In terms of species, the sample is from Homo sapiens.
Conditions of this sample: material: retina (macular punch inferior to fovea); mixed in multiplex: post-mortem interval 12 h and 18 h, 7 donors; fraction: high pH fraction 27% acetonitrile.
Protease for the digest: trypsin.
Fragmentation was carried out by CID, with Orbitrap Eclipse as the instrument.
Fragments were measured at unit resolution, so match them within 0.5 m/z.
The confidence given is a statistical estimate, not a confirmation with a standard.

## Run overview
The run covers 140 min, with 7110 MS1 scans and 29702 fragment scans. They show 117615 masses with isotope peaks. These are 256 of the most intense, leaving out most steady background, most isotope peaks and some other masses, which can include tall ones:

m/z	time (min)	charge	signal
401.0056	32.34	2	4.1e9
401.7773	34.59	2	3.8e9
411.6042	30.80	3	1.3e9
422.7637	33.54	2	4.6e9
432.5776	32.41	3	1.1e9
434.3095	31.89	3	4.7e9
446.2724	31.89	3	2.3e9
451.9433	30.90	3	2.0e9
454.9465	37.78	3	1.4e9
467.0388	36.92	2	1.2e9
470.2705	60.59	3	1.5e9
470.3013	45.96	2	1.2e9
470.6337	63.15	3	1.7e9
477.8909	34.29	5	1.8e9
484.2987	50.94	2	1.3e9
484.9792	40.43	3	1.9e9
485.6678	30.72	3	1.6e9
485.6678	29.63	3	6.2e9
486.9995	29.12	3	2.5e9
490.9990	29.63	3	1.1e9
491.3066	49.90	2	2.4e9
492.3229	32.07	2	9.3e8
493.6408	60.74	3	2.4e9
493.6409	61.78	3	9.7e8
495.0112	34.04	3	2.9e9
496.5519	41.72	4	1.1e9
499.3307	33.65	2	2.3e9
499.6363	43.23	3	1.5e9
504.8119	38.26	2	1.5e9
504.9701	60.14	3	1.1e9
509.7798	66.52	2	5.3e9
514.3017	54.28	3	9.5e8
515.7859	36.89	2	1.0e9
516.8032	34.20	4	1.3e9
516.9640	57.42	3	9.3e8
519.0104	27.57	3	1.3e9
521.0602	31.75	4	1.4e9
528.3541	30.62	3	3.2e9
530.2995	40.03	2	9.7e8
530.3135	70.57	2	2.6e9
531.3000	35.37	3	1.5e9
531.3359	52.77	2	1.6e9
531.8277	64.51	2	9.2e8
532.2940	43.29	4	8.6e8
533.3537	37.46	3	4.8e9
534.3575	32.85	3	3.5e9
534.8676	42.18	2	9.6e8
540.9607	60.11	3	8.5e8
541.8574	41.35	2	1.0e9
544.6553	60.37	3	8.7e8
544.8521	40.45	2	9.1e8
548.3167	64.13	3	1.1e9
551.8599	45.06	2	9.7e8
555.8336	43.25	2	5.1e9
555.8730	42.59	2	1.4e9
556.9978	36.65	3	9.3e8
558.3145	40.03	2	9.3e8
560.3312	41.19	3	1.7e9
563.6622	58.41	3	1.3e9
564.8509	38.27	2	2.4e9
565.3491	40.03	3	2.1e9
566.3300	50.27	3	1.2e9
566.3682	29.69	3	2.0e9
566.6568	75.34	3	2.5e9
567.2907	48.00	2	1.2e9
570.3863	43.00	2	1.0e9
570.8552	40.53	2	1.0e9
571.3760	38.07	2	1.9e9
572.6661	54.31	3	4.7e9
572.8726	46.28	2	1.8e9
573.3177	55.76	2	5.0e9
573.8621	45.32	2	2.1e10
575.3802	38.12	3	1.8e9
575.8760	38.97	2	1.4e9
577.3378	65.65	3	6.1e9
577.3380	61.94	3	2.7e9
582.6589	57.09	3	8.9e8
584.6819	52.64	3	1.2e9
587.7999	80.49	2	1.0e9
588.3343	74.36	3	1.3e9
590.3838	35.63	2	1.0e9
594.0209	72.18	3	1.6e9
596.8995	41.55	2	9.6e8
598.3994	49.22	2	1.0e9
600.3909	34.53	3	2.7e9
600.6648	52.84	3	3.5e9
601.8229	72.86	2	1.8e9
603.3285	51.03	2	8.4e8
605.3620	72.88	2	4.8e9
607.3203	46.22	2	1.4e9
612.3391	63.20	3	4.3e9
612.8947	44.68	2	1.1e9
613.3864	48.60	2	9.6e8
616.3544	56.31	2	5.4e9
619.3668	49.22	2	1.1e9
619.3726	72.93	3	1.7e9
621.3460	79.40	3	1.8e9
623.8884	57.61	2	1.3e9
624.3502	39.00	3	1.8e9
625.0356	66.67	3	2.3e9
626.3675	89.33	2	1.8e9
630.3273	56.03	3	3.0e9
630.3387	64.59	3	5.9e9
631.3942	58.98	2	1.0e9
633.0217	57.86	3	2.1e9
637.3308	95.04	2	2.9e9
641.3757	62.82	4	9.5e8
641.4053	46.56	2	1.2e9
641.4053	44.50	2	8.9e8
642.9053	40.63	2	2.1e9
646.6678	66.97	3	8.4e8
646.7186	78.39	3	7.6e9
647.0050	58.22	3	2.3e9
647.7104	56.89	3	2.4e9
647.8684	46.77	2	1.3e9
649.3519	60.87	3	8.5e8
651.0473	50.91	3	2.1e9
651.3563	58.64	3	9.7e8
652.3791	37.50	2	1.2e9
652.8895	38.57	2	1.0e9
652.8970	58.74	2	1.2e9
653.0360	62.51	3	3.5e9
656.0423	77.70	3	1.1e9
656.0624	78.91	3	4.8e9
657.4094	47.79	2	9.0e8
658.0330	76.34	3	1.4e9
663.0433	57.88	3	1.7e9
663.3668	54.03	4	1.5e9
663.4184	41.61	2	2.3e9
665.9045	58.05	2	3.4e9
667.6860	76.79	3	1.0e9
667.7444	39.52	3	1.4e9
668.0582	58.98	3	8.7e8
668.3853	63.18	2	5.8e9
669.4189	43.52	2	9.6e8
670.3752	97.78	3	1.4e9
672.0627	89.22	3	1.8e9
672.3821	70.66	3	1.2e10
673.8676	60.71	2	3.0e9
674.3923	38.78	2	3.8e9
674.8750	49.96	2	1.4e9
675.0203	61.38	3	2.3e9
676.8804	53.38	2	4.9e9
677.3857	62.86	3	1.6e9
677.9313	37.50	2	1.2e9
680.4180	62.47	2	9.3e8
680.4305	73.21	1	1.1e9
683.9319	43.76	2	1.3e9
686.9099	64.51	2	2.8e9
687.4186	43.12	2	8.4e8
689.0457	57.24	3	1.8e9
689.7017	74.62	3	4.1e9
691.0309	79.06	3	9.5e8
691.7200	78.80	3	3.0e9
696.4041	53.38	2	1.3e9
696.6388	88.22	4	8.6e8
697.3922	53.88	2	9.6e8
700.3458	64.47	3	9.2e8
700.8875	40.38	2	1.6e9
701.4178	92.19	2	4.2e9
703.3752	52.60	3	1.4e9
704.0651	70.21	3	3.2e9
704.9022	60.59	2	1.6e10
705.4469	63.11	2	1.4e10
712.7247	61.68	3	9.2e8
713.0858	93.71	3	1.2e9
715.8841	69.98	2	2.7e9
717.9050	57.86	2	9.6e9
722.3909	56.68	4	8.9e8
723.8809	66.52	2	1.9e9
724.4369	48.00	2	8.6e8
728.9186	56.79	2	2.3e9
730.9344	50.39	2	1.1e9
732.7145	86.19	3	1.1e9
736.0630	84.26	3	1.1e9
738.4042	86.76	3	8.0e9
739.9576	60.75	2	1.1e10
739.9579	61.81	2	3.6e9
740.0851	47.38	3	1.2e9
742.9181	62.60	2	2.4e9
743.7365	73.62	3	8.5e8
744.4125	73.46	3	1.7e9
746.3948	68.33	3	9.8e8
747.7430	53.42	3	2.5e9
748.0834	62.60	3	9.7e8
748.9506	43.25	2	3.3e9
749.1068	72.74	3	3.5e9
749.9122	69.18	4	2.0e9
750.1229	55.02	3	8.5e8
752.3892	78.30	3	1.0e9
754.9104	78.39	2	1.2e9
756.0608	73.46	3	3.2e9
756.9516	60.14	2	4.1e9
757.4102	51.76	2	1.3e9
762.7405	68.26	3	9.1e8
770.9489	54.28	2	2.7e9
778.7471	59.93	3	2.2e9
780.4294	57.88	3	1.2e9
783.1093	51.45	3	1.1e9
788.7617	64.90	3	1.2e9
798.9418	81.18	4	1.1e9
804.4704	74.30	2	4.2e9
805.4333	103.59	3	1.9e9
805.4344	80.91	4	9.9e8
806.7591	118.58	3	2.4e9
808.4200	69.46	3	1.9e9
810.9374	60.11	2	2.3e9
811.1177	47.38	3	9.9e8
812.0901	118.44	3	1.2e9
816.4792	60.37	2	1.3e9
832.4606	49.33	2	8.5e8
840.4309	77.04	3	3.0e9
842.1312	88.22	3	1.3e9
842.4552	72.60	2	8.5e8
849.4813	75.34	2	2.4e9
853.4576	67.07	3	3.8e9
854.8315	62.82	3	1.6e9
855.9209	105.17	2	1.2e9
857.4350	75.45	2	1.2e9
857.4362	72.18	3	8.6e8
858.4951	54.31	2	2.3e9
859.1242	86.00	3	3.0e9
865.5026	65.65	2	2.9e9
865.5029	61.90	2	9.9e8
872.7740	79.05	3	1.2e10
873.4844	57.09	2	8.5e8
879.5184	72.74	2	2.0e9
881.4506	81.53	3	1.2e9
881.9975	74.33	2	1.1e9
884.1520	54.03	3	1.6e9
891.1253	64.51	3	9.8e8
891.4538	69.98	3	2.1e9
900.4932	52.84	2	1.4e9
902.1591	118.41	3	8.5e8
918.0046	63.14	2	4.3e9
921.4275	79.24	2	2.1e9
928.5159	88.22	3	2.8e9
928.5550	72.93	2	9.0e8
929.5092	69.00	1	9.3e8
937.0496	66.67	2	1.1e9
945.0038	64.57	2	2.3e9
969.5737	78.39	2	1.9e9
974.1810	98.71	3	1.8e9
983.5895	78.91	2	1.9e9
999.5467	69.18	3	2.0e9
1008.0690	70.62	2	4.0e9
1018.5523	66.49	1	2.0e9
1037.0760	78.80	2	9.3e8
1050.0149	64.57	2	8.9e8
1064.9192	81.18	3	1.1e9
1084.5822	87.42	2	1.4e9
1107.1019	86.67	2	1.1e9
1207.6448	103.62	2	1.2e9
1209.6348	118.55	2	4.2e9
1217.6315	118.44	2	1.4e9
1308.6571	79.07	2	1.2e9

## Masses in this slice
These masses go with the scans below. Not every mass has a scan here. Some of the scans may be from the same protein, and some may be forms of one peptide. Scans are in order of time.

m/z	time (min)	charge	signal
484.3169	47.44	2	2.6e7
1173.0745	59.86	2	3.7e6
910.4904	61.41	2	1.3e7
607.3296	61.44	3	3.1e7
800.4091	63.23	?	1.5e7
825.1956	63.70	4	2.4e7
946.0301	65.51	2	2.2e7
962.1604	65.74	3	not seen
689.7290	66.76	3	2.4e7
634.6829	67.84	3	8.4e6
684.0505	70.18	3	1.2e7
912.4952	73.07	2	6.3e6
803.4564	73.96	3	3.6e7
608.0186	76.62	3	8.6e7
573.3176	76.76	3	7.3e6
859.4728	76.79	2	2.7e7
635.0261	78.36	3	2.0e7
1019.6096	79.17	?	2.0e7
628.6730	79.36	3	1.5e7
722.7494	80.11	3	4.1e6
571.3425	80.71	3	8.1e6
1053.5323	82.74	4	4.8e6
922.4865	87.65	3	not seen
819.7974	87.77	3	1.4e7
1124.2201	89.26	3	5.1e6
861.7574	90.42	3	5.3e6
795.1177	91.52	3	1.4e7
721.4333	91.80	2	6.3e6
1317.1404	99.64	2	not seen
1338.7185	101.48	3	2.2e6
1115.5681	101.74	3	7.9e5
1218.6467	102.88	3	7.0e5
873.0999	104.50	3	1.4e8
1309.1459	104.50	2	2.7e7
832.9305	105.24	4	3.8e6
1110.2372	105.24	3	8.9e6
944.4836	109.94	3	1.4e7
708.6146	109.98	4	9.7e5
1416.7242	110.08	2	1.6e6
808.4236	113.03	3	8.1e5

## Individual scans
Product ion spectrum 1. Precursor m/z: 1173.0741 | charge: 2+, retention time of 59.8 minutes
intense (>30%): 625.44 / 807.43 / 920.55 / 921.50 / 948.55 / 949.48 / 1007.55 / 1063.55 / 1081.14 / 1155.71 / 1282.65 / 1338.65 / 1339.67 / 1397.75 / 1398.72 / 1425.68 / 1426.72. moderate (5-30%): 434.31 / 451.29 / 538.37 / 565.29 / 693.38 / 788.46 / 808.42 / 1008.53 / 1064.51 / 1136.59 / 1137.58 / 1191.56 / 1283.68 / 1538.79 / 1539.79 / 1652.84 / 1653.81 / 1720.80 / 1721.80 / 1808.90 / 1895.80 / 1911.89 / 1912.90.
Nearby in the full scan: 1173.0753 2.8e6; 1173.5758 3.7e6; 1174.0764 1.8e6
Best hit: [+304.2071]-EMQNLSFQDC[+57.0215]YSSK[+304.2071]
Chance of being right: 0.99
Fragment annotation:
y5: 948.55
b9: 1397.75
b5: 920.55
y9: 1425.68
b9 M+1: 1398.72
y9 M+1: 1426.72
y6: 1063.55
y5 M+1: 949.48
y8: 1338.65
b6: 1007.55
b4: 807.43
y3: 625.44
y8 M+1: 1339.67
b5 M+1: 921.50
b8: 1282.65
y6 M+1: 1064.51
y13 M+1: 1912.90
y11: 1652.84
y11 M+1: 1653.81
y7: 1191.56
y10: 1538.79
b3: 693.38
y2: 538.37
b7-H2O: 1136.59
y10 M+1: 1539.79
y4: 788.46
b8 M+1: 1283.68
b1: 434.31
b2: 565.29
b11 M+1: 1721.80
y13: 1911.89
b4 M+1: 808.42
b11: 1720.80
b6 M+1: 1008.53
y1: 451.29

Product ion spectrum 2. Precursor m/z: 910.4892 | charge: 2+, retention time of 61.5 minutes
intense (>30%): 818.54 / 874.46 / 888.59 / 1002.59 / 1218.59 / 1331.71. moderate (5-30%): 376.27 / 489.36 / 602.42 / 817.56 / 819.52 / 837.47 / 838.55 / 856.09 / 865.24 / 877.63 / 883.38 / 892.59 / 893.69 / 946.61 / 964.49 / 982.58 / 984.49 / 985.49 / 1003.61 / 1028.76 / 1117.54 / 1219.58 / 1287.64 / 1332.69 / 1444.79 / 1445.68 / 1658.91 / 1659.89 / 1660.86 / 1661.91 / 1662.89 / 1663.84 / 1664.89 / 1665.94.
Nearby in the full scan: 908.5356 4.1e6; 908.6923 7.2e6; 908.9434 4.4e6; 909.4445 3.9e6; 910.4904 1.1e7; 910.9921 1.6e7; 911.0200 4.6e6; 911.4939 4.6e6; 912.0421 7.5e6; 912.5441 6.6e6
Best hit: [+304.2071]-AILTDQPMIC[+57.0215]TPR
Chance of being right: 0.99
Fragment annotation:
y8: 1002.59
b5: 818.54
y11: 1331.71
y7: 874.46
y10: 1218.59
b1: 376.27
b2: 489.36
b6: 946.61
y12: 1444.79
b3: 602.42
y8-NH3: 985.49
y8 M+1: 1003.61
b9: 1287.64
b5 M+1: 819.52
y9: 1117.54
y12 M+1: 1445.68
y11 M+1: 1332.69
y10 M+1: 1219.58
y8-H2O: 984.49

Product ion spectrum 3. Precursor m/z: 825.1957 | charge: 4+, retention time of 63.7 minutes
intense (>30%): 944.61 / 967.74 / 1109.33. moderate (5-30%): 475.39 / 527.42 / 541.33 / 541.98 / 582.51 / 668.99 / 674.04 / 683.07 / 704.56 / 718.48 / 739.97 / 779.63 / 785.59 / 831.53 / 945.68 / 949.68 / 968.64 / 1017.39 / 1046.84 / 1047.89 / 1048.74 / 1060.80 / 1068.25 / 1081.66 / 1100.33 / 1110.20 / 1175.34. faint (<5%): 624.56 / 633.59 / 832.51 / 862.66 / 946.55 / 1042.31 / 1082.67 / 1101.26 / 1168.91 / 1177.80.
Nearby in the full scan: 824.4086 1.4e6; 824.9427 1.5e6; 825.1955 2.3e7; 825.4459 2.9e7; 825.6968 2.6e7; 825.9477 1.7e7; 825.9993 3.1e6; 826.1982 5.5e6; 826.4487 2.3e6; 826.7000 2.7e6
Best hit: [+304.2071]-EIGNLLHPSVPISNDEDVDNK[+304.2071]VER
Chance of being right: 0.99
Fragment annotation:
y17^2: 1109.33
y14^2: 967.74
b6: 944.61
b7^2: 541.33
b6 M+1: 945.68
y18^3: 785.59
b4: 718.48
y7^2: 582.51
y16^2: 1060.80
y5^2: 475.39
b10^2: 683.07
y9^2: 704.56
b19^2: 1175.34
b17^2: 1068.25
b7: 1081.66
y15^2: 1017.39
y5: 949.68
y18^2: 1177.80
y12^2: 862.66
b7 M+1: 1082.67
b9^2: 633.59

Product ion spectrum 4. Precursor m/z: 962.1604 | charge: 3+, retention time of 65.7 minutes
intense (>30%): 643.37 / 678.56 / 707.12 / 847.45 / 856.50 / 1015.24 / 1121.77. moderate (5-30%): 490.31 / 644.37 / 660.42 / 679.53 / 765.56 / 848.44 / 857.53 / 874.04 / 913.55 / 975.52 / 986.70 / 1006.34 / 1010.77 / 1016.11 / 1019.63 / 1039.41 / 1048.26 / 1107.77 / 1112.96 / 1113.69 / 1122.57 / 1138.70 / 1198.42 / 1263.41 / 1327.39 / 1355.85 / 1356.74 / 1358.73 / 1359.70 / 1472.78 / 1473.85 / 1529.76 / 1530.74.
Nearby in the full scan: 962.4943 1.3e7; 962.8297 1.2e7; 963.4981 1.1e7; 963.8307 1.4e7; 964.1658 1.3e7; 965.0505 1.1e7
Best hit: [+304.2071]-GQP[+15.9949]GPVGPQGYNGPP[+15.9949]GLQGFP[+15.9949]GLQGR
Chance of being right: 0.35
Lower-ranked matches: another sequence or form (0.65)
Fragment annotation:
y6: 643.37
b6: 856.50
y13^2: 678.56
y20^2: 1015.24
b20^2: 1121.77
y8: 847.45
y14^2: 707.12
y6 M+1: 644.37
y22^2 or b20-H2O^2: 1112.96
b2: 490.31
b13: 1529.76
b6 M+1: 857.53
b12: 1472.78
b13^2: 765.56
y8 M+1: 848.44
y19^2: 986.70
b19^2: 1048.26
b7: 913.55
b18-H2O^2 or b8: 1010.77
y24^2: 1198.42
b25^2 or y13: 1355.85
b11: 1358.73
y9: 975.52
b13 M+1: 1530.74
y17^2: 874.04
b23^2: 1263.41
b18^2: 1019.63
b24^2: 1327.39
b9: 1138.70
b12 M+1: 1473.85
b4: 660.42
b11 M+1: 1359.70

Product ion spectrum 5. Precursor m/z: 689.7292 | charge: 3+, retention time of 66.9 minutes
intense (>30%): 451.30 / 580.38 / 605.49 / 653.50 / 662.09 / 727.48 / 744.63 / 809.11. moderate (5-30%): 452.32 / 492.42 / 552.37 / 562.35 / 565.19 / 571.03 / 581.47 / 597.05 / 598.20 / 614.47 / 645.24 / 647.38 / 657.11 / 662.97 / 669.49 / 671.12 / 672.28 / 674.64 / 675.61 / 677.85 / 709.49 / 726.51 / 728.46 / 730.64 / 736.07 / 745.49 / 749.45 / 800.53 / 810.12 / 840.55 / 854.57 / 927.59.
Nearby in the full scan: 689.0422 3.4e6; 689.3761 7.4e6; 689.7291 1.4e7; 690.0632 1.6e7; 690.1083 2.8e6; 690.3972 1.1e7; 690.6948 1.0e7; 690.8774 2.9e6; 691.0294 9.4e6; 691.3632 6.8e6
Best hit: [+304.2071]-GPGPLQER[+0.9840]SLFEK[+304.2071]
Chance of being right: 0.80
Lower-ranked matches: [+304.2071]-GPGPLQ[+0.9840]ERSLFEK[+304.2071] (0.10)
Fragment annotation under the best match:
b10-H2O^2: 662.09
b11^2: 744.63
b12^2: 809.11
y1: 451.30
y2: 580.38
y3: 727.48
b9-H2O^2: 605.49
b10^2: 671.12
b8^2: 571.03
b9^2: 614.47
b7^2: 492.42
y3 M+1: 728.46
y2 M+1: 581.47
y1 M+1: 452.32
y5: 927.59
b6: 854.57
b5: 726.51
y3-H2O: 709.49
y4: 840.55

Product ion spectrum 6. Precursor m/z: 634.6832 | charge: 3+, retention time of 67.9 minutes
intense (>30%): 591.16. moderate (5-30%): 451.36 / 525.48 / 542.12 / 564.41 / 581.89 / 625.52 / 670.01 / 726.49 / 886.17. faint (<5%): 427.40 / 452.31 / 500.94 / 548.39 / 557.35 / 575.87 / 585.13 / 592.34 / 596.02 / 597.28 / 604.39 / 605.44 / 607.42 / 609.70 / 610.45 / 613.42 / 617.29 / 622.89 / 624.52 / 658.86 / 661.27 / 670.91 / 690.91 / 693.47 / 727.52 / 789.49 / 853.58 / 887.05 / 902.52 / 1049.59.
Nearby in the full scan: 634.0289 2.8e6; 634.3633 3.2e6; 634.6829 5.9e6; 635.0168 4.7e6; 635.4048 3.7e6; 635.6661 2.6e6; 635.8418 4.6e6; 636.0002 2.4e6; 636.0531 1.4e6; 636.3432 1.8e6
Best hit: [+304.2071]-DGLAQLM[+15.9949]C[+57.0215]ELK[+304.2071]
Chance of being right: 0.90
Fragment annotation:
y1: 451.36
b10^2: 726.49
b9^2: 670.01
b7^2: 525.48
y2: 564.41
y1 M+1: 452.31
b8^2: 605.44
b5: 789.49
b7: 1049.59
b6: 902.52
y4^2: 427.40
y6^2: 557.35
y5^2: 500.94
y3: 693.47

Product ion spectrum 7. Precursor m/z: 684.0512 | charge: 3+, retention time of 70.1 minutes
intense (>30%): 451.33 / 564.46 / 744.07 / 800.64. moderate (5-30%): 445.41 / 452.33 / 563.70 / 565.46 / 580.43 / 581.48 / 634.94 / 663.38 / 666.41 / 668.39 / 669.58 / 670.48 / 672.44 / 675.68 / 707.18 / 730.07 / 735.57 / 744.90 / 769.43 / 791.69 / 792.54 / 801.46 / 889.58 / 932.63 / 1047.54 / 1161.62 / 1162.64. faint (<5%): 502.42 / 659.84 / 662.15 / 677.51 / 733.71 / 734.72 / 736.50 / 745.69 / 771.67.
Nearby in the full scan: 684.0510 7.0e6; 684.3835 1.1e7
Best hit: [+304.2071]-SYLTYDNPDILK[+304.2071]
Chance of being right: 0.99
Fragment annotation:
b10^2: 744.07
b11^2: 800.64
y1: 451.33
y2: 564.46
y5^2: 445.41
b7: 1161.62
y1 M+1: 452.33
y2 M+1: 565.46
b7 M+1: 1162.64
b11-H2O^2: 791.69
b7^2: 581.48
y4: 792.54
b3: 668.39
y5: 889.58
b4: 769.43
b6: 1047.54
b5: 932.63
y6^2: 502.42
y3: 677.51

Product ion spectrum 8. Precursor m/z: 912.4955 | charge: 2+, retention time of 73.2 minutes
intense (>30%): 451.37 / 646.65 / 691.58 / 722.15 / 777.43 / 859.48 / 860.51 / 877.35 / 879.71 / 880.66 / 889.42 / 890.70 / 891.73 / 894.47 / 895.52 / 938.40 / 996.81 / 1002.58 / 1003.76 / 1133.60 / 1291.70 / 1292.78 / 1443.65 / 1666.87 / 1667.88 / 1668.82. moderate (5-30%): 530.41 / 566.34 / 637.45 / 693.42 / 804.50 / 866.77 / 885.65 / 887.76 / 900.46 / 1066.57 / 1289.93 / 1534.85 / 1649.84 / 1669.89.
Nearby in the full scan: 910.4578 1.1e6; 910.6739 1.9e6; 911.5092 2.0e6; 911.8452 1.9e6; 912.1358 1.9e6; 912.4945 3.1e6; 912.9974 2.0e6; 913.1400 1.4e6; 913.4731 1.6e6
Best hit: [+304.2071]-TTAILTNTWLDDR
Chance of being right: 0.65
Lower-ranked matches: another sequence or form (0.35)
Fragment annotation:
y9: 1133.60
b4: 691.58
b11: 1534.85
b5: 804.50
b6-H2O: 887.76
b12: 1649.84

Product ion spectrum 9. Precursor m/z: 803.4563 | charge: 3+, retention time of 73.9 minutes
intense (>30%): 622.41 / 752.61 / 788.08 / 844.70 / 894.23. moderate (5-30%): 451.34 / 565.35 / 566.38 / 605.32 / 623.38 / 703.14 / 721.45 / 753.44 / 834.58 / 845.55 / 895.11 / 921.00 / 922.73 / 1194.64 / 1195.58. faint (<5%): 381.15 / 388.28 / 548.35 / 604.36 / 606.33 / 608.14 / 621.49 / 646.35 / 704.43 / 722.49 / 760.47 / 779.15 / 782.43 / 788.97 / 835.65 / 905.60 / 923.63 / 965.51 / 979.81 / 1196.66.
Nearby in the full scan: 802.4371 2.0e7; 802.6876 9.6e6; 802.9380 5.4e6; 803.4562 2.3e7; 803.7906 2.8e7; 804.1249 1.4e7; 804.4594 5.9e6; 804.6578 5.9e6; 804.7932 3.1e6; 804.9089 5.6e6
Best hit: [+304.2071]-VSEESETQPLVALVGNK[+304.2071]
Chance of being right: 0.99
Fragment annotation:
b14^2: 894.23
b13^2: 844.70
y3: 622.41
b11^2: 752.61
b12^2: 788.08
y2: 565.35
b15^2: 922.73
b8: 1194.64
y4: 721.45
y3-NH3: 605.32
y3 M+1: 623.38
b8 M+1: 1195.58
b10^2: 703.14
y1: 451.34
y5: 834.58
y2 M+1: 566.38
y9^2: 608.14
y6: 905.60
y4-NH3: 704.43
y2-NH3: 548.35
y3-H2O: 604.36
y3-NH3 M+1: 606.33
b6: 965.51
b9^2: 646.35

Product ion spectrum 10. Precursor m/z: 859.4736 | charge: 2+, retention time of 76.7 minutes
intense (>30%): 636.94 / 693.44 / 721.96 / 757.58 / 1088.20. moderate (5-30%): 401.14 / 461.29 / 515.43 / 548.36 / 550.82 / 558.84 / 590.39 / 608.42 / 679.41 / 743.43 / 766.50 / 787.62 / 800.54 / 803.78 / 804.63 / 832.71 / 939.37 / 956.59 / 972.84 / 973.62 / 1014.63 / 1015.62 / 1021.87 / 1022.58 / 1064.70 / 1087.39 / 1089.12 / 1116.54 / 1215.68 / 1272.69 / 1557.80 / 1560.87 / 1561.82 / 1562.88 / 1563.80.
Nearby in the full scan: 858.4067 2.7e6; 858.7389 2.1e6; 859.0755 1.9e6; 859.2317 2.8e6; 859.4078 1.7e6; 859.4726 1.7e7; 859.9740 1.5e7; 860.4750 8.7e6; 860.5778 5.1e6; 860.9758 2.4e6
Best hit: [+304.2071]-REPLGVC[+57.0215]VGIGAW
Chance of being right: 0.99
Fragment annotation:
b12^2: 757.58
b11^2: 721.96
b10^2: 693.44
b9^2: 636.94
b6: 956.59
b8^2: 608.42
b8: 1215.68
b7^2: 558.84
b4: 800.54
b9: 1272.69
b2: 590.39
b6-NH3: 939.37
b7: 1116.54
b1: 461.29

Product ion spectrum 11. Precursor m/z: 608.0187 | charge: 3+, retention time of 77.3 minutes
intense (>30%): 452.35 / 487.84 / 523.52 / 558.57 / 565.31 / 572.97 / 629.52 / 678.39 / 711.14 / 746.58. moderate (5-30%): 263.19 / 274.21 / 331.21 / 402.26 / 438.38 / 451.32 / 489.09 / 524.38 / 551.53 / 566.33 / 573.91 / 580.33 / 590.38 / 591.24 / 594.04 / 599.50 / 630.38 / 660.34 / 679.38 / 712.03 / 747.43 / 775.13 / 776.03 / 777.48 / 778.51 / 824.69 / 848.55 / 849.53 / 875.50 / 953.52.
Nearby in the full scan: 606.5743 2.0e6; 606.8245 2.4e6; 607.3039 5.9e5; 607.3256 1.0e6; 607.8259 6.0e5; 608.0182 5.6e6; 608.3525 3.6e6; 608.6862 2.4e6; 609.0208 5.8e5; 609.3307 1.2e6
Best hit: unidentified

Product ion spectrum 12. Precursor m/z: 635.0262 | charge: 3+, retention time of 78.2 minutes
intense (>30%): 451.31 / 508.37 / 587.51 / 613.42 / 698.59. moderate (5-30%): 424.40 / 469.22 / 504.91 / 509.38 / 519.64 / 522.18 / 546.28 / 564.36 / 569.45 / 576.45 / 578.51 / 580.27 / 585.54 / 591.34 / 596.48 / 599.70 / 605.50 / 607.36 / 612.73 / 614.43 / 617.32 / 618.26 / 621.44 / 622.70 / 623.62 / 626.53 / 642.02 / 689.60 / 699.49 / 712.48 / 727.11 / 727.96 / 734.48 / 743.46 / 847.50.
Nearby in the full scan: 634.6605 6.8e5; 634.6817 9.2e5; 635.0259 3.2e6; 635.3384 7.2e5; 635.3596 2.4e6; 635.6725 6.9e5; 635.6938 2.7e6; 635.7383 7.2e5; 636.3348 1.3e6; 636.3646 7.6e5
Best hit: [+304.2071]-IQMGIDQTVPLLDR
Chance of being right: 0.90
Fragment annotation:
b8-H2O^2: 587.51
y5: 613.42
y5 M+1: 614.43
y6: 712.48
b5: 847.50
b4: 734.48
y10^2: 585.54
y13^2: 743.46
b2: 546.28
b5^2: 424.40

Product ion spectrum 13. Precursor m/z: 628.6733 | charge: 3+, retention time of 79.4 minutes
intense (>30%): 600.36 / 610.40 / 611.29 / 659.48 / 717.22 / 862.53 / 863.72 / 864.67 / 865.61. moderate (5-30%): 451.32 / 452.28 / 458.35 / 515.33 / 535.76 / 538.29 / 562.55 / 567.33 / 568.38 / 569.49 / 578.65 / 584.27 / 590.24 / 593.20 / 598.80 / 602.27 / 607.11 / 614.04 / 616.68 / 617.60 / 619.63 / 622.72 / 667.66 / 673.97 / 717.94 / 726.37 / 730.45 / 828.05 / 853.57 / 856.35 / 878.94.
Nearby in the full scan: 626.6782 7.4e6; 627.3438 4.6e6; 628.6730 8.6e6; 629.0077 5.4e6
Best hit: [+304.2071]-FQDFEVEFSK[+304.2071]
Chance of being right: 0.90
Fragment annotation:
y9^2 or b9^2: 717.22
b7^2: 600.36
y1: 451.32
b8^2: 673.97
y2: 538.29
b6^2: 535.76
precursor-H2O^3: 622.72

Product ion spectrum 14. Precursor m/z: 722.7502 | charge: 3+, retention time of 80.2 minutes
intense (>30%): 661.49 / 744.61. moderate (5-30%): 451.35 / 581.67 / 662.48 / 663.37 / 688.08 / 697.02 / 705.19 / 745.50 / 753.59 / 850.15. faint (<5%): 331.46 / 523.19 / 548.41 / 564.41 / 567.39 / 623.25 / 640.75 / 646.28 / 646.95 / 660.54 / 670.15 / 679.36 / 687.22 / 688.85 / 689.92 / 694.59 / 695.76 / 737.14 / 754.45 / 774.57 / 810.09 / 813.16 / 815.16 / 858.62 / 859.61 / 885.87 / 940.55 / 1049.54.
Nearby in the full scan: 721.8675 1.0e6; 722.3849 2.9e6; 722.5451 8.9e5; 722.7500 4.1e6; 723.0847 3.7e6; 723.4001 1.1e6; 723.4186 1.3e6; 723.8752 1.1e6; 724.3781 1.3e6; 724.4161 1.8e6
Best hit: [+304.2071]-IDC[+57.0215]DIQLETIPLK[+304.2071]
Chance of being right: 0.99
Fragment annotation:
b10-H2O^2: 744.61
y3: 661.49
b9-H2O^2: 688.08
y3 M+1: 662.48
b10^2: 753.59
b9^2: 697.02
y1: 451.35
b8^2: 646.28
b6: 1049.54
y4: 774.57
y2: 564.41

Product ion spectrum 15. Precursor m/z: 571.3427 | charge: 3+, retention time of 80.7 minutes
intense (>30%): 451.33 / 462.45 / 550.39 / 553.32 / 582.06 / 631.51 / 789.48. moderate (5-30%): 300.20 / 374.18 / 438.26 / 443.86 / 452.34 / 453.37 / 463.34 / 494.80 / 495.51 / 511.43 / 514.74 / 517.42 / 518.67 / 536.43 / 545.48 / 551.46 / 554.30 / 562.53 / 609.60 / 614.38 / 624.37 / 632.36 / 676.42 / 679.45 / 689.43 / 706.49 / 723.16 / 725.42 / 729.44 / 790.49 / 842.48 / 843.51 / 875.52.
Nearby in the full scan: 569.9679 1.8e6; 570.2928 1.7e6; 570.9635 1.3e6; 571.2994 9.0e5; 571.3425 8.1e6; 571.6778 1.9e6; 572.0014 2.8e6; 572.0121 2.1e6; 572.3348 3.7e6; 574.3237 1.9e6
Best hit: [+304.2071]-ELELPFEVK[+304.2071]
Chance of being right: 0.99
Fragment annotation:
b8^2: 631.51
y5^2: 462.45
y1: 451.33
b4: 789.48
b7^2: 582.06
y2: 550.39
b4 M+1: 790.49
y1 M+1: 452.34
b5^2: 443.86
b6^2: 517.42
y2 M+1: 551.46
b3: 676.42
y3: 679.45

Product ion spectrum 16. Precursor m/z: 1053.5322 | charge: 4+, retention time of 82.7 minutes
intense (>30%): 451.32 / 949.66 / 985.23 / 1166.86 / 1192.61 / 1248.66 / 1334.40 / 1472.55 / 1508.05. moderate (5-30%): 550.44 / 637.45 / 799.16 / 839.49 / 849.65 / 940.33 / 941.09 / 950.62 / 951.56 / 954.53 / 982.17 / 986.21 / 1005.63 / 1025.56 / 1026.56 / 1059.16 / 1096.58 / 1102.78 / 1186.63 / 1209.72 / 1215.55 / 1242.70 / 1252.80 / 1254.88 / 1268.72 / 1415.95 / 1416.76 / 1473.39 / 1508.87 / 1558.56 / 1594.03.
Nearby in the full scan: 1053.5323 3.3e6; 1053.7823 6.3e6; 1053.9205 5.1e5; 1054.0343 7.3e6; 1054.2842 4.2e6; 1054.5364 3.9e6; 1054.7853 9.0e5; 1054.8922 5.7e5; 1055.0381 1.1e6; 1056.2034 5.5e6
Best hit: [+304.2071]-TNVANFPGHSGPITSIAFSEN[+0.9840]GYYLATAADDSSVK[+304.2071]
Chance of being right: 0.60
Lower-ranked matches: another sequence or form (0.40)
Fragment annotation:
y21-H2O^2: 1248.66
b17^2: 985.23
b16^2: 949.66
y1: 451.32
b20^2: 1166.86
b26^2: 1508.05
b23^2: 1334.40
b25^2: 1472.55
b13^2: 799.16
b24^2: 1415.95
y7: 1025.56
y2: 550.44
y6: 954.53
b6: 951.56
b9: 1242.70
b27^2: 1558.56
b28^2: 1594.03
b22^2: 1252.80
y7 M+1: 1026.56
y8: 1096.58
y3: 637.45
b14^2: 849.65
y10: 1268.72
y5: 839.49

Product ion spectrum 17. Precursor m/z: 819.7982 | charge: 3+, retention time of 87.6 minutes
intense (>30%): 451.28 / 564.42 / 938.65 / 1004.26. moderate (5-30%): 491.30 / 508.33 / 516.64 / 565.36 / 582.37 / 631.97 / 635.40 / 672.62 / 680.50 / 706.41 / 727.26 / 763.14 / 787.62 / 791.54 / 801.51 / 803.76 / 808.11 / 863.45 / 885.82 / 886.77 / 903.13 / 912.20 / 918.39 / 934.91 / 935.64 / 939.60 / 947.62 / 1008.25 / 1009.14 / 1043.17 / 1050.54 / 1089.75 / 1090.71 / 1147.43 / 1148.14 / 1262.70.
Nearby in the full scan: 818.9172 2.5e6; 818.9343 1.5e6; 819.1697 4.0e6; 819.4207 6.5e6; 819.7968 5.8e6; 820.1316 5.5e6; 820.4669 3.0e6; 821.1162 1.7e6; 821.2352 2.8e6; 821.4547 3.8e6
Best hit: [+304.2071]-DLGM[+15.9949]VTILVQDTDTALK[+304.2071]
Chance of being right: 0.90
Fragment annotation:
b15-H2O^2: 938.65
y2: 564.42
y1: 451.28
b16^2: 1004.26
b14^2: 912.20
b15^2: 947.62
b9^2: 631.97
b7: 1050.54
y3: 635.40
b14-H2O^2: 903.13
b12^2: 803.76
b9: 1262.70
b8^2: 582.37
y2 M+1: 565.36

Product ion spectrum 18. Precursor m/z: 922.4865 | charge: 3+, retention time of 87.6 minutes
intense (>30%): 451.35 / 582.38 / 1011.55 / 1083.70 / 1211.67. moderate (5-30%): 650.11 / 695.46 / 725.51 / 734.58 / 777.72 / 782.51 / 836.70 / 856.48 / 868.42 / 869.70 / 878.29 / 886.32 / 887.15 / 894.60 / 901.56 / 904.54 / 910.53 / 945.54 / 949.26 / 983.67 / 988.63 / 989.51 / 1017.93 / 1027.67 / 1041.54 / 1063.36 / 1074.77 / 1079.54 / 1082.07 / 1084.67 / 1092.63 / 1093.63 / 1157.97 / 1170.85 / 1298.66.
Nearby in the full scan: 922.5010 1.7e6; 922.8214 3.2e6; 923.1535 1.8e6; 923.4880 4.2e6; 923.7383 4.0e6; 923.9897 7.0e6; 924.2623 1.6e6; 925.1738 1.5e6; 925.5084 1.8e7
Best hit: [+304.2071]-ESELTFSLSPDDLGTSSIMK[+304.2071]
Chance of being right: 0.99
Fragment annotation:
b18-H2O^2: 1083.70
y2: 582.38
y1: 451.35
b8: 1211.67
b6: 1011.55
b16-H2O^2: 983.67
b9: 1298.66
b18^2: 1092.63
y7: 1027.67
y11^2: 734.58
y4: 782.51
y14^2: 878.29
y3: 695.46
b15^2: 949.26
y11-H2O^2: 725.51

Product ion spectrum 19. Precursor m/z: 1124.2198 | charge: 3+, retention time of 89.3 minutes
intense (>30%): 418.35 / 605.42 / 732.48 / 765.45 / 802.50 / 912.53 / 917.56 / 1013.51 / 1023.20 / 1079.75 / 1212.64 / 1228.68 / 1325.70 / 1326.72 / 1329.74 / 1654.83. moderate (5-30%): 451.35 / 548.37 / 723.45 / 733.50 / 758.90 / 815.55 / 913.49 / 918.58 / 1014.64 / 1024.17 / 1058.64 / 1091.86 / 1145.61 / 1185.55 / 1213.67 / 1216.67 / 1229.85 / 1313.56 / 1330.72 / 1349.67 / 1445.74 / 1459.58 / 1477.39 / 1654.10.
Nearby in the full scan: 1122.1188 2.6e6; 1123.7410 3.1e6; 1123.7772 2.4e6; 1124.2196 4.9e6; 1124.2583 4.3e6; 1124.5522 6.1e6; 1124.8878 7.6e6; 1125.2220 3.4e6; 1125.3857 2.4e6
Best hit: [+304.2071]-LPSNVDQSALSC[+47.9847]SLSADGM[+15.9949]LTFC[+57.0215]GPK[+304.2071]
Chance of being right: 0.80
Lower-ranked matches: another sequence or form (0.20)
Fragment annotation:
y5: 912.53
y4: 765.45
y3: 605.42
y6: 1013.51
b1: 418.35
y12^2: 802.50
b13: 1654.83
b10: 1329.74
y2: 548.37
b7: 1058.64
y6 M+1: 1014.64
b5: 815.55
b9: 1216.67
y10: 1445.74
y1: 451.35
y9: 1330.72
y25^2: 1477.39
y10^2: 723.45
b8: 1145.61
y11^2: 758.90

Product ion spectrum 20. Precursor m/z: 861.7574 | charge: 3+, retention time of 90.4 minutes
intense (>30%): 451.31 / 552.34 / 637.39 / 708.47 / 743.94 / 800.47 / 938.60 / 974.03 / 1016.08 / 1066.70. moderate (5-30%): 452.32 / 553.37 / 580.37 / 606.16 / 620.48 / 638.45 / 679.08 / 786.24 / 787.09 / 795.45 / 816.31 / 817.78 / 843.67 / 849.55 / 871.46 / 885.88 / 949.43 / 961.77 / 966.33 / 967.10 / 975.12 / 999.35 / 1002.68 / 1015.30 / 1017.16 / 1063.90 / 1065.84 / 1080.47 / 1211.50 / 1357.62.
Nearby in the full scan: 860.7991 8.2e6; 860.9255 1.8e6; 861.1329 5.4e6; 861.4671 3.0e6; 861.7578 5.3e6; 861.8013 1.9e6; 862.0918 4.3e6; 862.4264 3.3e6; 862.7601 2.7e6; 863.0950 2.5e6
Best hit: [+304.2071]-GGGC[+57.0215]ELAMMC[+57.0215]DIIYAGEK[+304.2071]
Chance of being right: 0.99
Fragment annotation:
b14^2: 938.60
b12^2: 800.47
y3: 637.39
b15^2: 974.03
b17^2: 1066.70
y1: 451.31
b11^2: 743.94
y4: 708.47
y5: 871.46
b16^2: 1002.68
y2: 580.37
b8: 1080.47
b9^2: 606.16
b9: 1211.50
y3 M+1: 638.45
b7: 949.43
y1 M+1: 452.32
y11^2: 817.78

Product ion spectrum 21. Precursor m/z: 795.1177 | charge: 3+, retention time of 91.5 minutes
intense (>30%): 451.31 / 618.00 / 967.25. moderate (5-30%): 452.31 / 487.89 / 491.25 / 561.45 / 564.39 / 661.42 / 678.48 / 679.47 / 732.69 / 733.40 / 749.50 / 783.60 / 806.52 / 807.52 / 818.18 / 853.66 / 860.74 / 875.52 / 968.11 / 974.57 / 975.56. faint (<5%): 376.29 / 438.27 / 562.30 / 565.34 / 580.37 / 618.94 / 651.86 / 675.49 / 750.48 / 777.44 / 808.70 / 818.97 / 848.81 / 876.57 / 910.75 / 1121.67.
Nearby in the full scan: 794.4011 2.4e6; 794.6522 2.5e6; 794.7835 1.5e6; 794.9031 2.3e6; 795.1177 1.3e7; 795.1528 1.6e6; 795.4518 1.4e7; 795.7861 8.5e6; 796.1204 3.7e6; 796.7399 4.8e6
Best hit: [+304.2071]-ASPSEVVFLDDIGANLK[+304.2071]
Chance of being right: 0.99
Fragment annotation:
b16^2: 967.25
b9^2: 618.00
y1: 451.31
b8^2: 561.45
y5: 806.52
b13^2: 818.18
b14^2: 853.66
b7: 974.57
y3: 678.48
b11^2: 732.69
y2: 564.39
b7^2: 487.89
y4: 749.50
y5 M+1: 807.52
b7 M+1: 975.56
b6: 875.52
y1 M+1: 452.31
y3 M+1: 679.47
y3-NH3: 661.42
b10^2: 675.49
b8: 1121.67
y2 M+1: 565.34
b6 M+1: 876.57
b1: 376.29
y4 M+1: 750.48

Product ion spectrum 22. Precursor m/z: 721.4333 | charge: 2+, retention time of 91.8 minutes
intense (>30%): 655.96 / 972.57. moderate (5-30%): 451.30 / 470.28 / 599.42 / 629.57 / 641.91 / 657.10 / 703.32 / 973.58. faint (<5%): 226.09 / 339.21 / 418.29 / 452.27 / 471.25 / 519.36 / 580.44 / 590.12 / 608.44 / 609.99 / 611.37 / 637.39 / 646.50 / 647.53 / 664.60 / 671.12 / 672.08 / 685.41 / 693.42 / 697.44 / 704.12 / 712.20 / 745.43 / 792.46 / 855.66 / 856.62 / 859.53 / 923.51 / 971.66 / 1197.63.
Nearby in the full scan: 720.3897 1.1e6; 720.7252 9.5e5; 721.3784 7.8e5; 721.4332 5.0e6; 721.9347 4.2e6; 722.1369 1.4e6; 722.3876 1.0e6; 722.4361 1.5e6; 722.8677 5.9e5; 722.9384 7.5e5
Best hit: [+304.2071]-ITPENLPQIL
Chance of being right: 0.99
Fragment annotation:
b6: 972.57
y4: 470.28
b3-NH3: 599.42
b6 M+1: 973.58
b2: 519.36
y8: 923.51
b8: 1197.63
y4 M+1: 471.25
b5: 859.53
b4: 745.43
b1: 418.29

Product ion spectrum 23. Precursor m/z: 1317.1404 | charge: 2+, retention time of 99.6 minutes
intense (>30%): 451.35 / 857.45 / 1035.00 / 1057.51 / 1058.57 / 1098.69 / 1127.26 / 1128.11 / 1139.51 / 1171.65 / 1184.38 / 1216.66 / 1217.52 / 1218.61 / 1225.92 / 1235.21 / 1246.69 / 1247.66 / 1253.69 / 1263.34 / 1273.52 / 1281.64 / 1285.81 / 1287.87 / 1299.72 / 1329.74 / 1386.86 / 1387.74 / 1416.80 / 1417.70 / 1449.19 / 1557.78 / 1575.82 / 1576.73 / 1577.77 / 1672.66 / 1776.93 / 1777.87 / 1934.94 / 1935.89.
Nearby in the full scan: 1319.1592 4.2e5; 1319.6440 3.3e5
Best hit: [+304.2071]-LPSNVDQSALSC[+57.0215]SLSADGM[+15.9949]LTF
Chance of being right: 0.80
Lower-ranked matches: another sequence or form (0.20)
Fragment annotation:
b14 M+1: 1777.87
y11: 1217.52
b9: 1216.66
b14: 1776.93
b12: 1576.73
y13: 1417.70
b10: 1329.74
y8: 857.45
b11: 1416.80
b12 M+1: 1577.77
b7: 1058.57
y10: 1057.51
y11 M+1: 1218.61
b16 M+1: 1935.89
y15: 1575.82
b16: 1934.94

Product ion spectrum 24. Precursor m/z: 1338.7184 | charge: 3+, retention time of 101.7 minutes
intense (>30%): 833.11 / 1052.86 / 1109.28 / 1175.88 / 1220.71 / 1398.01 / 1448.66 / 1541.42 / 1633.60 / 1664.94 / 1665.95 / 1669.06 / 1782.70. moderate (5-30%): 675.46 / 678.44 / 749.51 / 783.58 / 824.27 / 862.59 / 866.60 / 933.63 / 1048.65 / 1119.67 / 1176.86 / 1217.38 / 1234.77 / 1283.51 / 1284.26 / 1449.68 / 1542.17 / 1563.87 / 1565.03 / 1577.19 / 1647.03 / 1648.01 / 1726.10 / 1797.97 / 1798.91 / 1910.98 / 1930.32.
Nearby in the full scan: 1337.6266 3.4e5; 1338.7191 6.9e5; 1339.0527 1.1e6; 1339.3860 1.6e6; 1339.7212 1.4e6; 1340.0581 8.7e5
Best hit: [+304.2071]-K[+304.2071]EPVGDDESVPENVLSFDDLTADALANLK[+304.2071]
Chance of being right: 0.99
Fragment annotation:
b10: 1664.94
y19^2: 1175.88
b28^2: 1782.70
b14^2: 1052.86
b10 M+1: 1665.95
b23^2: 1541.42
b10^2: 833.11
b25^2: 1633.60
b15^2: 1109.28
b26^2: 1669.06
y9: 1220.71
b20^2: 1398.01
b24^2: 1577.19
y14: 1797.97
y4: 749.51
y6: 933.63
b27^2: 1726.10
b17-H2O^2: 1217.38
y7: 1048.65
b18^2: 1283.51
y15: 1910.98
b2: 866.60
b7^2: 675.46
y8 or b5: 1119.67
b9^2: 783.58
y3: 678.44
y5: 862.59
b6: 1234.77
y12: 1563.87
y12 M+1: 1565.03
y14 M+1: 1798.91

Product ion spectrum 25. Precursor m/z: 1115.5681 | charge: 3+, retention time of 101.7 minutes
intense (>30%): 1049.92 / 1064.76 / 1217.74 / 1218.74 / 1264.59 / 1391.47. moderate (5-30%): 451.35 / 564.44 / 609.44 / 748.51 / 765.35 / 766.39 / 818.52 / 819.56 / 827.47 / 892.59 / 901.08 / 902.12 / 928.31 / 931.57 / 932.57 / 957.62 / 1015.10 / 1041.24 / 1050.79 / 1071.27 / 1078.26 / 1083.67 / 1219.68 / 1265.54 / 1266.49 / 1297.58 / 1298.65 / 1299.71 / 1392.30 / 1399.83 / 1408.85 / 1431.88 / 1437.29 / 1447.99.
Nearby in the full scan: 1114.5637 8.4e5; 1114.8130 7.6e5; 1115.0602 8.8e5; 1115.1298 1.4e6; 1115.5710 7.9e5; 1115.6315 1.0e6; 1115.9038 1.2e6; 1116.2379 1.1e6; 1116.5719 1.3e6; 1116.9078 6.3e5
Best hit: [+304.2071]-NVGM[+15.9949]SYEYPEYFLDVPDLDNVIK[+304.2071]
Chance of being right: 0.90
Fragment annotation:
y8: 1217.74
b21^2: 1391.47
b8: 1264.59
y8 M+1: 1218.74
b15^2: 1064.76
y8^2: 609.44
b14^2: 1015.10
b12^2: 901.08
y15^2: 1041.24
b8 M+1: 1265.54
y9-NH3: 1299.71
y2: 564.44
b13^2: 957.62
b11^2: 827.47
y1: 451.35
b7-H2O: 1083.67
b11-H2O^2: 818.52
b22^2: 1447.99
y13^2: 928.31
y5: 892.59
y10: 1431.88

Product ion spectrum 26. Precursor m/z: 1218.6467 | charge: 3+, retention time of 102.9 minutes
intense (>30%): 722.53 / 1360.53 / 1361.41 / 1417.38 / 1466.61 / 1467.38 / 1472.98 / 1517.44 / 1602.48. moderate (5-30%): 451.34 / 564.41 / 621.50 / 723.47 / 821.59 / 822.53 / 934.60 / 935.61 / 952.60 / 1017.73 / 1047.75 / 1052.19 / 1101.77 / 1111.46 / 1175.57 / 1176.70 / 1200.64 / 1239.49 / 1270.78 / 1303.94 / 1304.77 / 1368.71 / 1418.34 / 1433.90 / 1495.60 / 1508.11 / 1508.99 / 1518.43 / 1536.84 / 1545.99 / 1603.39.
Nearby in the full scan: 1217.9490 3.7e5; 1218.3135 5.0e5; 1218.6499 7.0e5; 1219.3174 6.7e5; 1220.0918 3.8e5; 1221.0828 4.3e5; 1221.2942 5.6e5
Best hit: [+304.2071]-Q[+0.9840]FAPIHAEAPEFMEMSVEQEILVTGIK[+304.2071]
Chance of being right: 0.95
Fragment annotation:
b22^2: 1417.38
b23^2: 1466.61
b26^2: 1602.48
b24^2: 1517.44
y4: 722.53
b21^2: 1360.53
y5: 821.59
y3: 621.50
b25^2: 1545.99
b20^2: 1303.94
b18^2: 1175.57
b25-H2O^2: 1536.84
y1: 451.34
y6: 934.60
y4 M+1: 723.47
b17^2: 1111.46
y10: 1433.90
y7: 1047.75
y6 M+1: 935.61
b14^2: 952.60
b19^2: 1239.49
y2: 564.41
b9: 1270.78

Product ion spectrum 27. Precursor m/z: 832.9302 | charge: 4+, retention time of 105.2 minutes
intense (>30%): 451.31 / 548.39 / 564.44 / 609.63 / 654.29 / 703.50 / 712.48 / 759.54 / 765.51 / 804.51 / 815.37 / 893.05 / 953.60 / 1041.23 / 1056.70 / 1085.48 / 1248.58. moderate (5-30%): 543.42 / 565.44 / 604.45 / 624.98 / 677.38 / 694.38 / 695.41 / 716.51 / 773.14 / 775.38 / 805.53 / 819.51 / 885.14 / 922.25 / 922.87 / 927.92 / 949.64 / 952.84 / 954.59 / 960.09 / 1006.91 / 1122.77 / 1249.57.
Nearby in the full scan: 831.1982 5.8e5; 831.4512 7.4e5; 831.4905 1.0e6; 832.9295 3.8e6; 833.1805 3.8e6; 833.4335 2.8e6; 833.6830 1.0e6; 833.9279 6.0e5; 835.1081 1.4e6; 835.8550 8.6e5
Against scan 25, this peptide measures about 15.99 Da lighter. Shared peaks include that scan's y1, y2, y8^2, y13^2 and y15^2. Moved by the same mass, divided by the ion's charge: that scan's b8 to 1248.58, b11^2 to 819.51, b12^2 to 893.05, b13^2 to 949.64, b14^2 to 1006.91.
Best hit: [+304.2071]-NVGMSYEYPEYFLDVPDLDNVIK[+304.2071]
Chance of being right: 0.90
Fragment annotation:
y2: 564.44
y15^2: 1041.23
b15^2: 1056.70
y1: 451.31
b8: 1248.58
b12^2: 893.05
y4-H2O: 759.54
y8^2: 609.63
b7: 1085.48
b13^2: 949.64
b8^2: 624.98
y11^2: 773.14
y13^2: 927.92
y2 M+1: 565.44
b7^2: 543.42
y16^2: 1122.77
b5-H2O: 775.38
b8 M+1: 1249.57
b11^2: 819.51
b14^2: 1006.91
y10^2: 716.51

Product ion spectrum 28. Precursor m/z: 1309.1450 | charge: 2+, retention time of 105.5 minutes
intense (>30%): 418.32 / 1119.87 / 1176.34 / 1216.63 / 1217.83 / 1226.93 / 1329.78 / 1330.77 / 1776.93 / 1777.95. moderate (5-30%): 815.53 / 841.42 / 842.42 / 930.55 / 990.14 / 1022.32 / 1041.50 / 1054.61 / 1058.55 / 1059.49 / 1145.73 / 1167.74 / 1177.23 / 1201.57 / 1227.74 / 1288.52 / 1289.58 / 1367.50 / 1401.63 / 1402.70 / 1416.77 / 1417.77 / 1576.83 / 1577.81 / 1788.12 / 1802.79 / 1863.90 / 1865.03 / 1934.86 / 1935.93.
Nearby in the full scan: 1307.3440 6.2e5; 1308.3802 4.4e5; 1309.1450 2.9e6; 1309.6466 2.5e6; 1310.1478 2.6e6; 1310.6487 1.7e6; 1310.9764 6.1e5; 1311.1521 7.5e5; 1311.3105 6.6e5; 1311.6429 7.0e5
Best hit: [+304.2071]-LPSNVDQSALSC[+57.0215]SLSADGMLTF
Chance of being right: 0.99
Fragment annotation:
b10: 1329.78
b10 M+1: 1330.77
b14: 1776.93
b14 M+1: 1777.95
b1: 418.32
b9: 1216.63
y12: 1288.52
b5: 815.53
b12: 1576.83
b16 M+1: 1935.93
b11: 1416.77
y12 M+1: 1289.58
b16: 1934.86
y8: 841.42
b12 M+1: 1577.81
b11 M+1: 1417.77
y13: 1401.63
b7: 1058.55
y10: 1041.50
y11: 1201.57
b8: 1145.73
b7 M+1: 1059.49
y17: 1802.79
b6: 930.55
b15: 1863.90
y13 M+1: 1402.70
b15 M+1: 1865.03
y8 M+1: 842.42

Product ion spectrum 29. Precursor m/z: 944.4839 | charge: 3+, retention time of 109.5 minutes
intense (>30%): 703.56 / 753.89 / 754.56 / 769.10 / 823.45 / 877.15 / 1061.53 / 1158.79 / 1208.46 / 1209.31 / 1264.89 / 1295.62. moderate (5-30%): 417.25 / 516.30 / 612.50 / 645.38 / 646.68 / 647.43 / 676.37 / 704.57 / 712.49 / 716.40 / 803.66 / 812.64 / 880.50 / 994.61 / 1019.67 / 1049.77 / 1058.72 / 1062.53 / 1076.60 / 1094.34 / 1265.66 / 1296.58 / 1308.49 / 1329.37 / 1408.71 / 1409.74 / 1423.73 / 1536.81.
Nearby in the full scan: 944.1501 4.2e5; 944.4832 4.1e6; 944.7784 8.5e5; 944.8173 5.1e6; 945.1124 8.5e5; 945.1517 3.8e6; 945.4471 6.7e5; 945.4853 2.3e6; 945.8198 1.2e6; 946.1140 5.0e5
Best hit: [+304.2071]-EEIFGPVM[+15.9949]SILSFDTEAEVLER
Chance of being right: 0.99
Fragment annotation:
y10 or b19^2: 1208.46
b11^2: 769.10
b20^2: 1264.89
b18^2: 1158.79
b13-H2O^2: 877.15
b4: 823.45
y9: 1061.53
y11: 1295.62
y6: 716.40
y12: 1408.71
b17^2: 1094.34
y4: 516.30
b16-H2O^2: 1049.77
b8^2: 612.50
y3: 417.25
b10^2: 712.49
b3: 676.37
y5: 645.38
b5: 880.50
b16^2: 1058.72
y9 M+1: 1062.53
y11 M+1: 1296.58
b12-H2O^2: 803.66
b10: 1423.73
b7: 1076.60
b12^2: 812.64
y12 M+1: 1409.74
b11: 1536.81
b21^2: 1329.37

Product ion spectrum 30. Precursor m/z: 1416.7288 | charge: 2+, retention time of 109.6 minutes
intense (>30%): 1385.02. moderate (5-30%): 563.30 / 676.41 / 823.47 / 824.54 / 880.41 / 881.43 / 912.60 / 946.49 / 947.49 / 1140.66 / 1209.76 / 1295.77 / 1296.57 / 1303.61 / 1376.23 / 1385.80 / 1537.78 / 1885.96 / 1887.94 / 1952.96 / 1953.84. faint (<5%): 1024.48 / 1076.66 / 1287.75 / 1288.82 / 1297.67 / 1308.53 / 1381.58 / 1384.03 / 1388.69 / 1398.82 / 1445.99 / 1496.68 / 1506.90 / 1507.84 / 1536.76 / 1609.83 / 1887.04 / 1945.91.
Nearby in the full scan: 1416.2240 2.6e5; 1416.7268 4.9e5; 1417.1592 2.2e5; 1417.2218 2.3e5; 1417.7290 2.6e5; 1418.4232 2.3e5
Best hit: [+304.2071]-EEIFGPVM[+15.9949]SILSFDTEAEVLER at M+1
Chance of being right: 0.85
Lower-ranked matches: another sequence or form (0.15)
Fragment annotation:
y8: 946.49
b4: 823.47
b2: 563.30
y11: 1295.77
b3: 676.41
b4 M+1: 824.54
b5: 880.41
b14: 1885.96
b7: 1076.66
b11: 1536.76
b14 M+1: 1887.04

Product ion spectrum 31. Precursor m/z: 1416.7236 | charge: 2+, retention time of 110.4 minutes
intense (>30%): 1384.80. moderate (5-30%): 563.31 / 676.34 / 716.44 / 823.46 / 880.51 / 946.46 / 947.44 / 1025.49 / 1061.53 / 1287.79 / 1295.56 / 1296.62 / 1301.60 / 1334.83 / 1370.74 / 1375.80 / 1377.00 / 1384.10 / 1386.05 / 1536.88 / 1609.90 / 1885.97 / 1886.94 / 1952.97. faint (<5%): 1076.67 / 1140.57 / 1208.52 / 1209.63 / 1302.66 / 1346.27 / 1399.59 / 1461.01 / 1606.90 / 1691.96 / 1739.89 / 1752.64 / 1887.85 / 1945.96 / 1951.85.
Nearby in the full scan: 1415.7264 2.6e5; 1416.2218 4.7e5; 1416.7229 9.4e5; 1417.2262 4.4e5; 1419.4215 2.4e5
Best hit: [+304.2071]-EEIFGPVM[+15.9949]SILSFDTEAEVLER at M+1
Chance of being right: 0.85
Lower-ranked matches: [+304.2071]-EEIFGP[+15.9949]VMSILSFDTEAEVLER at M+1 (0.05)
Fragment annotation under the best match:
y11: 1295.56
y8: 946.46
b5: 880.51
y11 M+1: 1296.62
b4: 823.46
b3: 676.34
b14 M+1: 1886.94
b2: 563.31
y9: 1061.53
y17 M+1: 1952.97
b11: 1536.88
b14: 1885.97
y6: 716.44
y10: 1208.52
y10 M+1: 1209.63
y17: 1951.85
b7: 1076.67

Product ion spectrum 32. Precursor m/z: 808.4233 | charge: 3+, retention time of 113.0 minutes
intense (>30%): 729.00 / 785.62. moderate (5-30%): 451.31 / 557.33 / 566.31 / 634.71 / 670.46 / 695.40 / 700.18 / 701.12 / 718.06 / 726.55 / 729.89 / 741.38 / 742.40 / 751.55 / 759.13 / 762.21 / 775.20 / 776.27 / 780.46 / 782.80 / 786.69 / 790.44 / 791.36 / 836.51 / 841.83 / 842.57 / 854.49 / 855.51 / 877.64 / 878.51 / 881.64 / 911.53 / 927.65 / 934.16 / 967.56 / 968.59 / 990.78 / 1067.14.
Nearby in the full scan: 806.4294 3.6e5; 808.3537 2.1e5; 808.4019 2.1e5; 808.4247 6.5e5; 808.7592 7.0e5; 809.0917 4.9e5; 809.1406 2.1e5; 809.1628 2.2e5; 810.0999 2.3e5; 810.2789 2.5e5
Best hit: SLQDIIAILGMDELSEEDK[+304.2071]
Chance of being right: 0.99
Fragment annotation:
y11^2: 785.62
y10^2: 729.00
y13^2: 877.64
b8: 854.49
b9: 967.56
y3: 695.40
y1: 451.31
y14^2: 934.16
b8 M+1: 855.51
b6: 670.46
y2: 566.31
b7: 741.38
b9 M+1: 968.59
y12^2: 841.83
y9^2 or b13^2: 700.18
y5: 911.53
b8-H2O: 836.51
b5: 557.33
y15^2: 990.78
y8^2: 634.71

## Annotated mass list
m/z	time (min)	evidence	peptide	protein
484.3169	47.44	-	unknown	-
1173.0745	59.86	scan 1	[+304.2071]-EMQNLSFQDC[+57.0215]YSSK[+304.2071]	ECHS1
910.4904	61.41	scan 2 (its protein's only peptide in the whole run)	[+304.2071]-AILTDQPMIC[+57.0215]TPR	RDH10 (rests on one peptide)
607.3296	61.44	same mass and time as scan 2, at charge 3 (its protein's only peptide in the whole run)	[+304.2071]-AILTDQPMIC[+57.0215]TPR	RDH10 (rests on one peptide)
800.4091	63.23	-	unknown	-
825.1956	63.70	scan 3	[+304.2071]-EIGNLLHPSVPISNDEDVDNK[+304.2071]VER	SARS1
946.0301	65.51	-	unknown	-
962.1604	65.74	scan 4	[+304.2071]-GQP[+15.9949]GPVGPQGYNGPP[+15.9949]GLQGFP[+15.9949]GLQGR (only a guess)	COL4A2, if the peptide is right
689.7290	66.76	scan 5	[+304.2071]-GPGPLQER[+0.9840]SLFEK[+304.2071] (site uncertain)	MATR3
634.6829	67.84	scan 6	[+304.2071]-DGLAQLM[+15.9949]C[+57.0215]ELK[+304.2071]	EPHX2
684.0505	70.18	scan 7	[+304.2071]-SYLTYDNPDILK[+304.2071]	EGFLAM
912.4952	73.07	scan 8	[+304.2071]-TTAILTNTWLDDR (uncertain)	EPHX2, if the peptide is right
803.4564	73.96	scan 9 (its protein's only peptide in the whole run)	[+304.2071]-VSEESETQPLVALVGNK[+304.2071]	RAB28 (rests on one peptide)
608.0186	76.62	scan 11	unknown	-
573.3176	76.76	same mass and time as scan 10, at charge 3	[+304.2071]-REPLGVC[+57.0215]VGIGAW	ALDH9A1
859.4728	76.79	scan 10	[+304.2071]-REPLGVC[+57.0215]VGIGAW	ALDH9A1
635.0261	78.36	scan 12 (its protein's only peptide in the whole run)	[+304.2071]-IQMGIDQTVPLLDR	BORCS5 (rests on one peptide)
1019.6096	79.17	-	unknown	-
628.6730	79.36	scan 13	[+304.2071]-FQDFEVEFSK[+304.2071]	VPS13D
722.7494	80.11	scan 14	[+304.2071]-IDC[+57.0215]DIQLETIPLK[+304.2071]	VPS13D
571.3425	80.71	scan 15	[+304.2071]-ELELPFEVK[+304.2071]	VPS13D
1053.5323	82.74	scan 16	[+304.2071]-TNVANFPGHSGPITSIAFSEN[+0.9840]GYYLATAADDSSVK[+304.2071] (uncertain)	PRPF19, if the peptide is right
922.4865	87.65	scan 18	[+304.2071]-ESELTFSLSPDDLGTSSIMK[+304.2071]	VPS13D
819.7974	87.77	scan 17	[+304.2071]-DLGM[+15.9949]VTILVQDTDTALK[+304.2071]	EPHX2
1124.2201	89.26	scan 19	[+304.2071]-LPSNVDQSALSC[+47.9847]SLSADGM[+15.9949]LTFC[+57.0215]GPK[+304.2071] (uncertain)	CRYAA, if the peptide is right
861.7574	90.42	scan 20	[+304.2071]-GGGC[+57.0215]ELAMMC[+57.0215]DIIYAGEK[+304.2071]	ECHS1
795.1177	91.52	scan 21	[+304.2071]-ASPSEVVFLDDIGANLK[+304.2071]	EPHX2
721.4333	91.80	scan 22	[+304.2071]-ITPENLPQIL	MATR3
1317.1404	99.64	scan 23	[+304.2071]-LPSNVDQSALSC[+57.0215]SLSADGM[+15.9949]LTF (uncertain)	CRYAA, if the peptide is right
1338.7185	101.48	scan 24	[+304.2071]-K[+304.2071]EPVGDDESVPENVLSFDDLTADALANLK[+304.2071]	SARS1
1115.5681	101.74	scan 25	[+304.2071]-NVGM[+15.9949]SYEYPEYFLDVPDLDNVIK[+304.2071]	HSD17B12
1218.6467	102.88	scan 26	[+304.2071]-Q[+0.9840]FAPIHAEAPEFMEMSVEQEILVTGIK[+304.2071]	ATP5F1B
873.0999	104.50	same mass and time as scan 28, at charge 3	[+304.2071]-LPSNVDQSALSC[+57.0215]SLSADGMLTF	CRYAA
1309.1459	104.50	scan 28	[+304.2071]-LPSNVDQSALSC[+57.0215]SLSADGMLTF	CRYAA
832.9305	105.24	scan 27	[+304.2071]-NVGMSYEYPEYFLDVPDLDNVIK[+304.2071]	HSD17B12
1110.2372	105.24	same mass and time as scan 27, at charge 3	[+304.2071]-NVGMSYEYPEYFLDVPDLDNVIK[+304.2071]	HSD17B12
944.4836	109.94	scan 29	[+304.2071]-EEIFGPVM[+15.9949]SILSFDTEAEVLER	ALDH9A1
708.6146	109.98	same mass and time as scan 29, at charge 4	[+304.2071]-EEIFGPVM[+15.9949]SILSFDTEAEVLER	ALDH9A1
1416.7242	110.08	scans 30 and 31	[+304.2071]-EEIFGPVM[+15.9949]SILSFDTEAEVLER at M+1 (site uncertain)	ALDH9A1
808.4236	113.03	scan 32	SLQDIIAILGMDELSEEDK[+304.2071]	ATP5F1B

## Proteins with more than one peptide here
- Scans 1 and 20: 2 peptides of Enoyl-CoA hydratase, mitochondrial (ECHS1, P30084). These scans cover residues 102-115 and 140-157 of its 290 residues.
- Scans 3 and 24: 2 peptides of Serine--tRNA ligase, cytoplasmic (SARS1, P49591). These scans cover residues 71-99 and 134-157 of its 514 residues.
- Scans 5 and 22: 2 peptides of Matrin-3 (MATR3, P43243). These scans cover residues 133-142 and 256-268 of its 847 residues.
- Scans 6, 17 and 21: 3 peptides of Bifunctional epoxide hydrolase 2 (EPHX2, P34913). These scans cover residues 134-144, 175-191 and 195-211 of its 555 residues. Scan 8 may belong here too.
- Scans 10, 29, 30 and 31: 2 peptides of 4-trimethylaminobutyraldehyde dehydrogenase (ALDH9A1, P49189). These scans cover residues 144-156 and 390-411 of its 494 residues.
- Scans 13, 14, 15 and 18: 4 peptides of Intermembrane lipid transfer protein VPS13D (VPS13D, Q5THJ4). These scans cover residues 49-57, 265-277, 1505-1524 and 1647-1656 of its 4388 residues.
- Scans 26 and 32: 2 peptides of ATP synthase F(1) complex subunit beta, mitochondrial (ATP5F1B, P06576). These scans cover residues 162-188 and 433-451 of its 529 residues.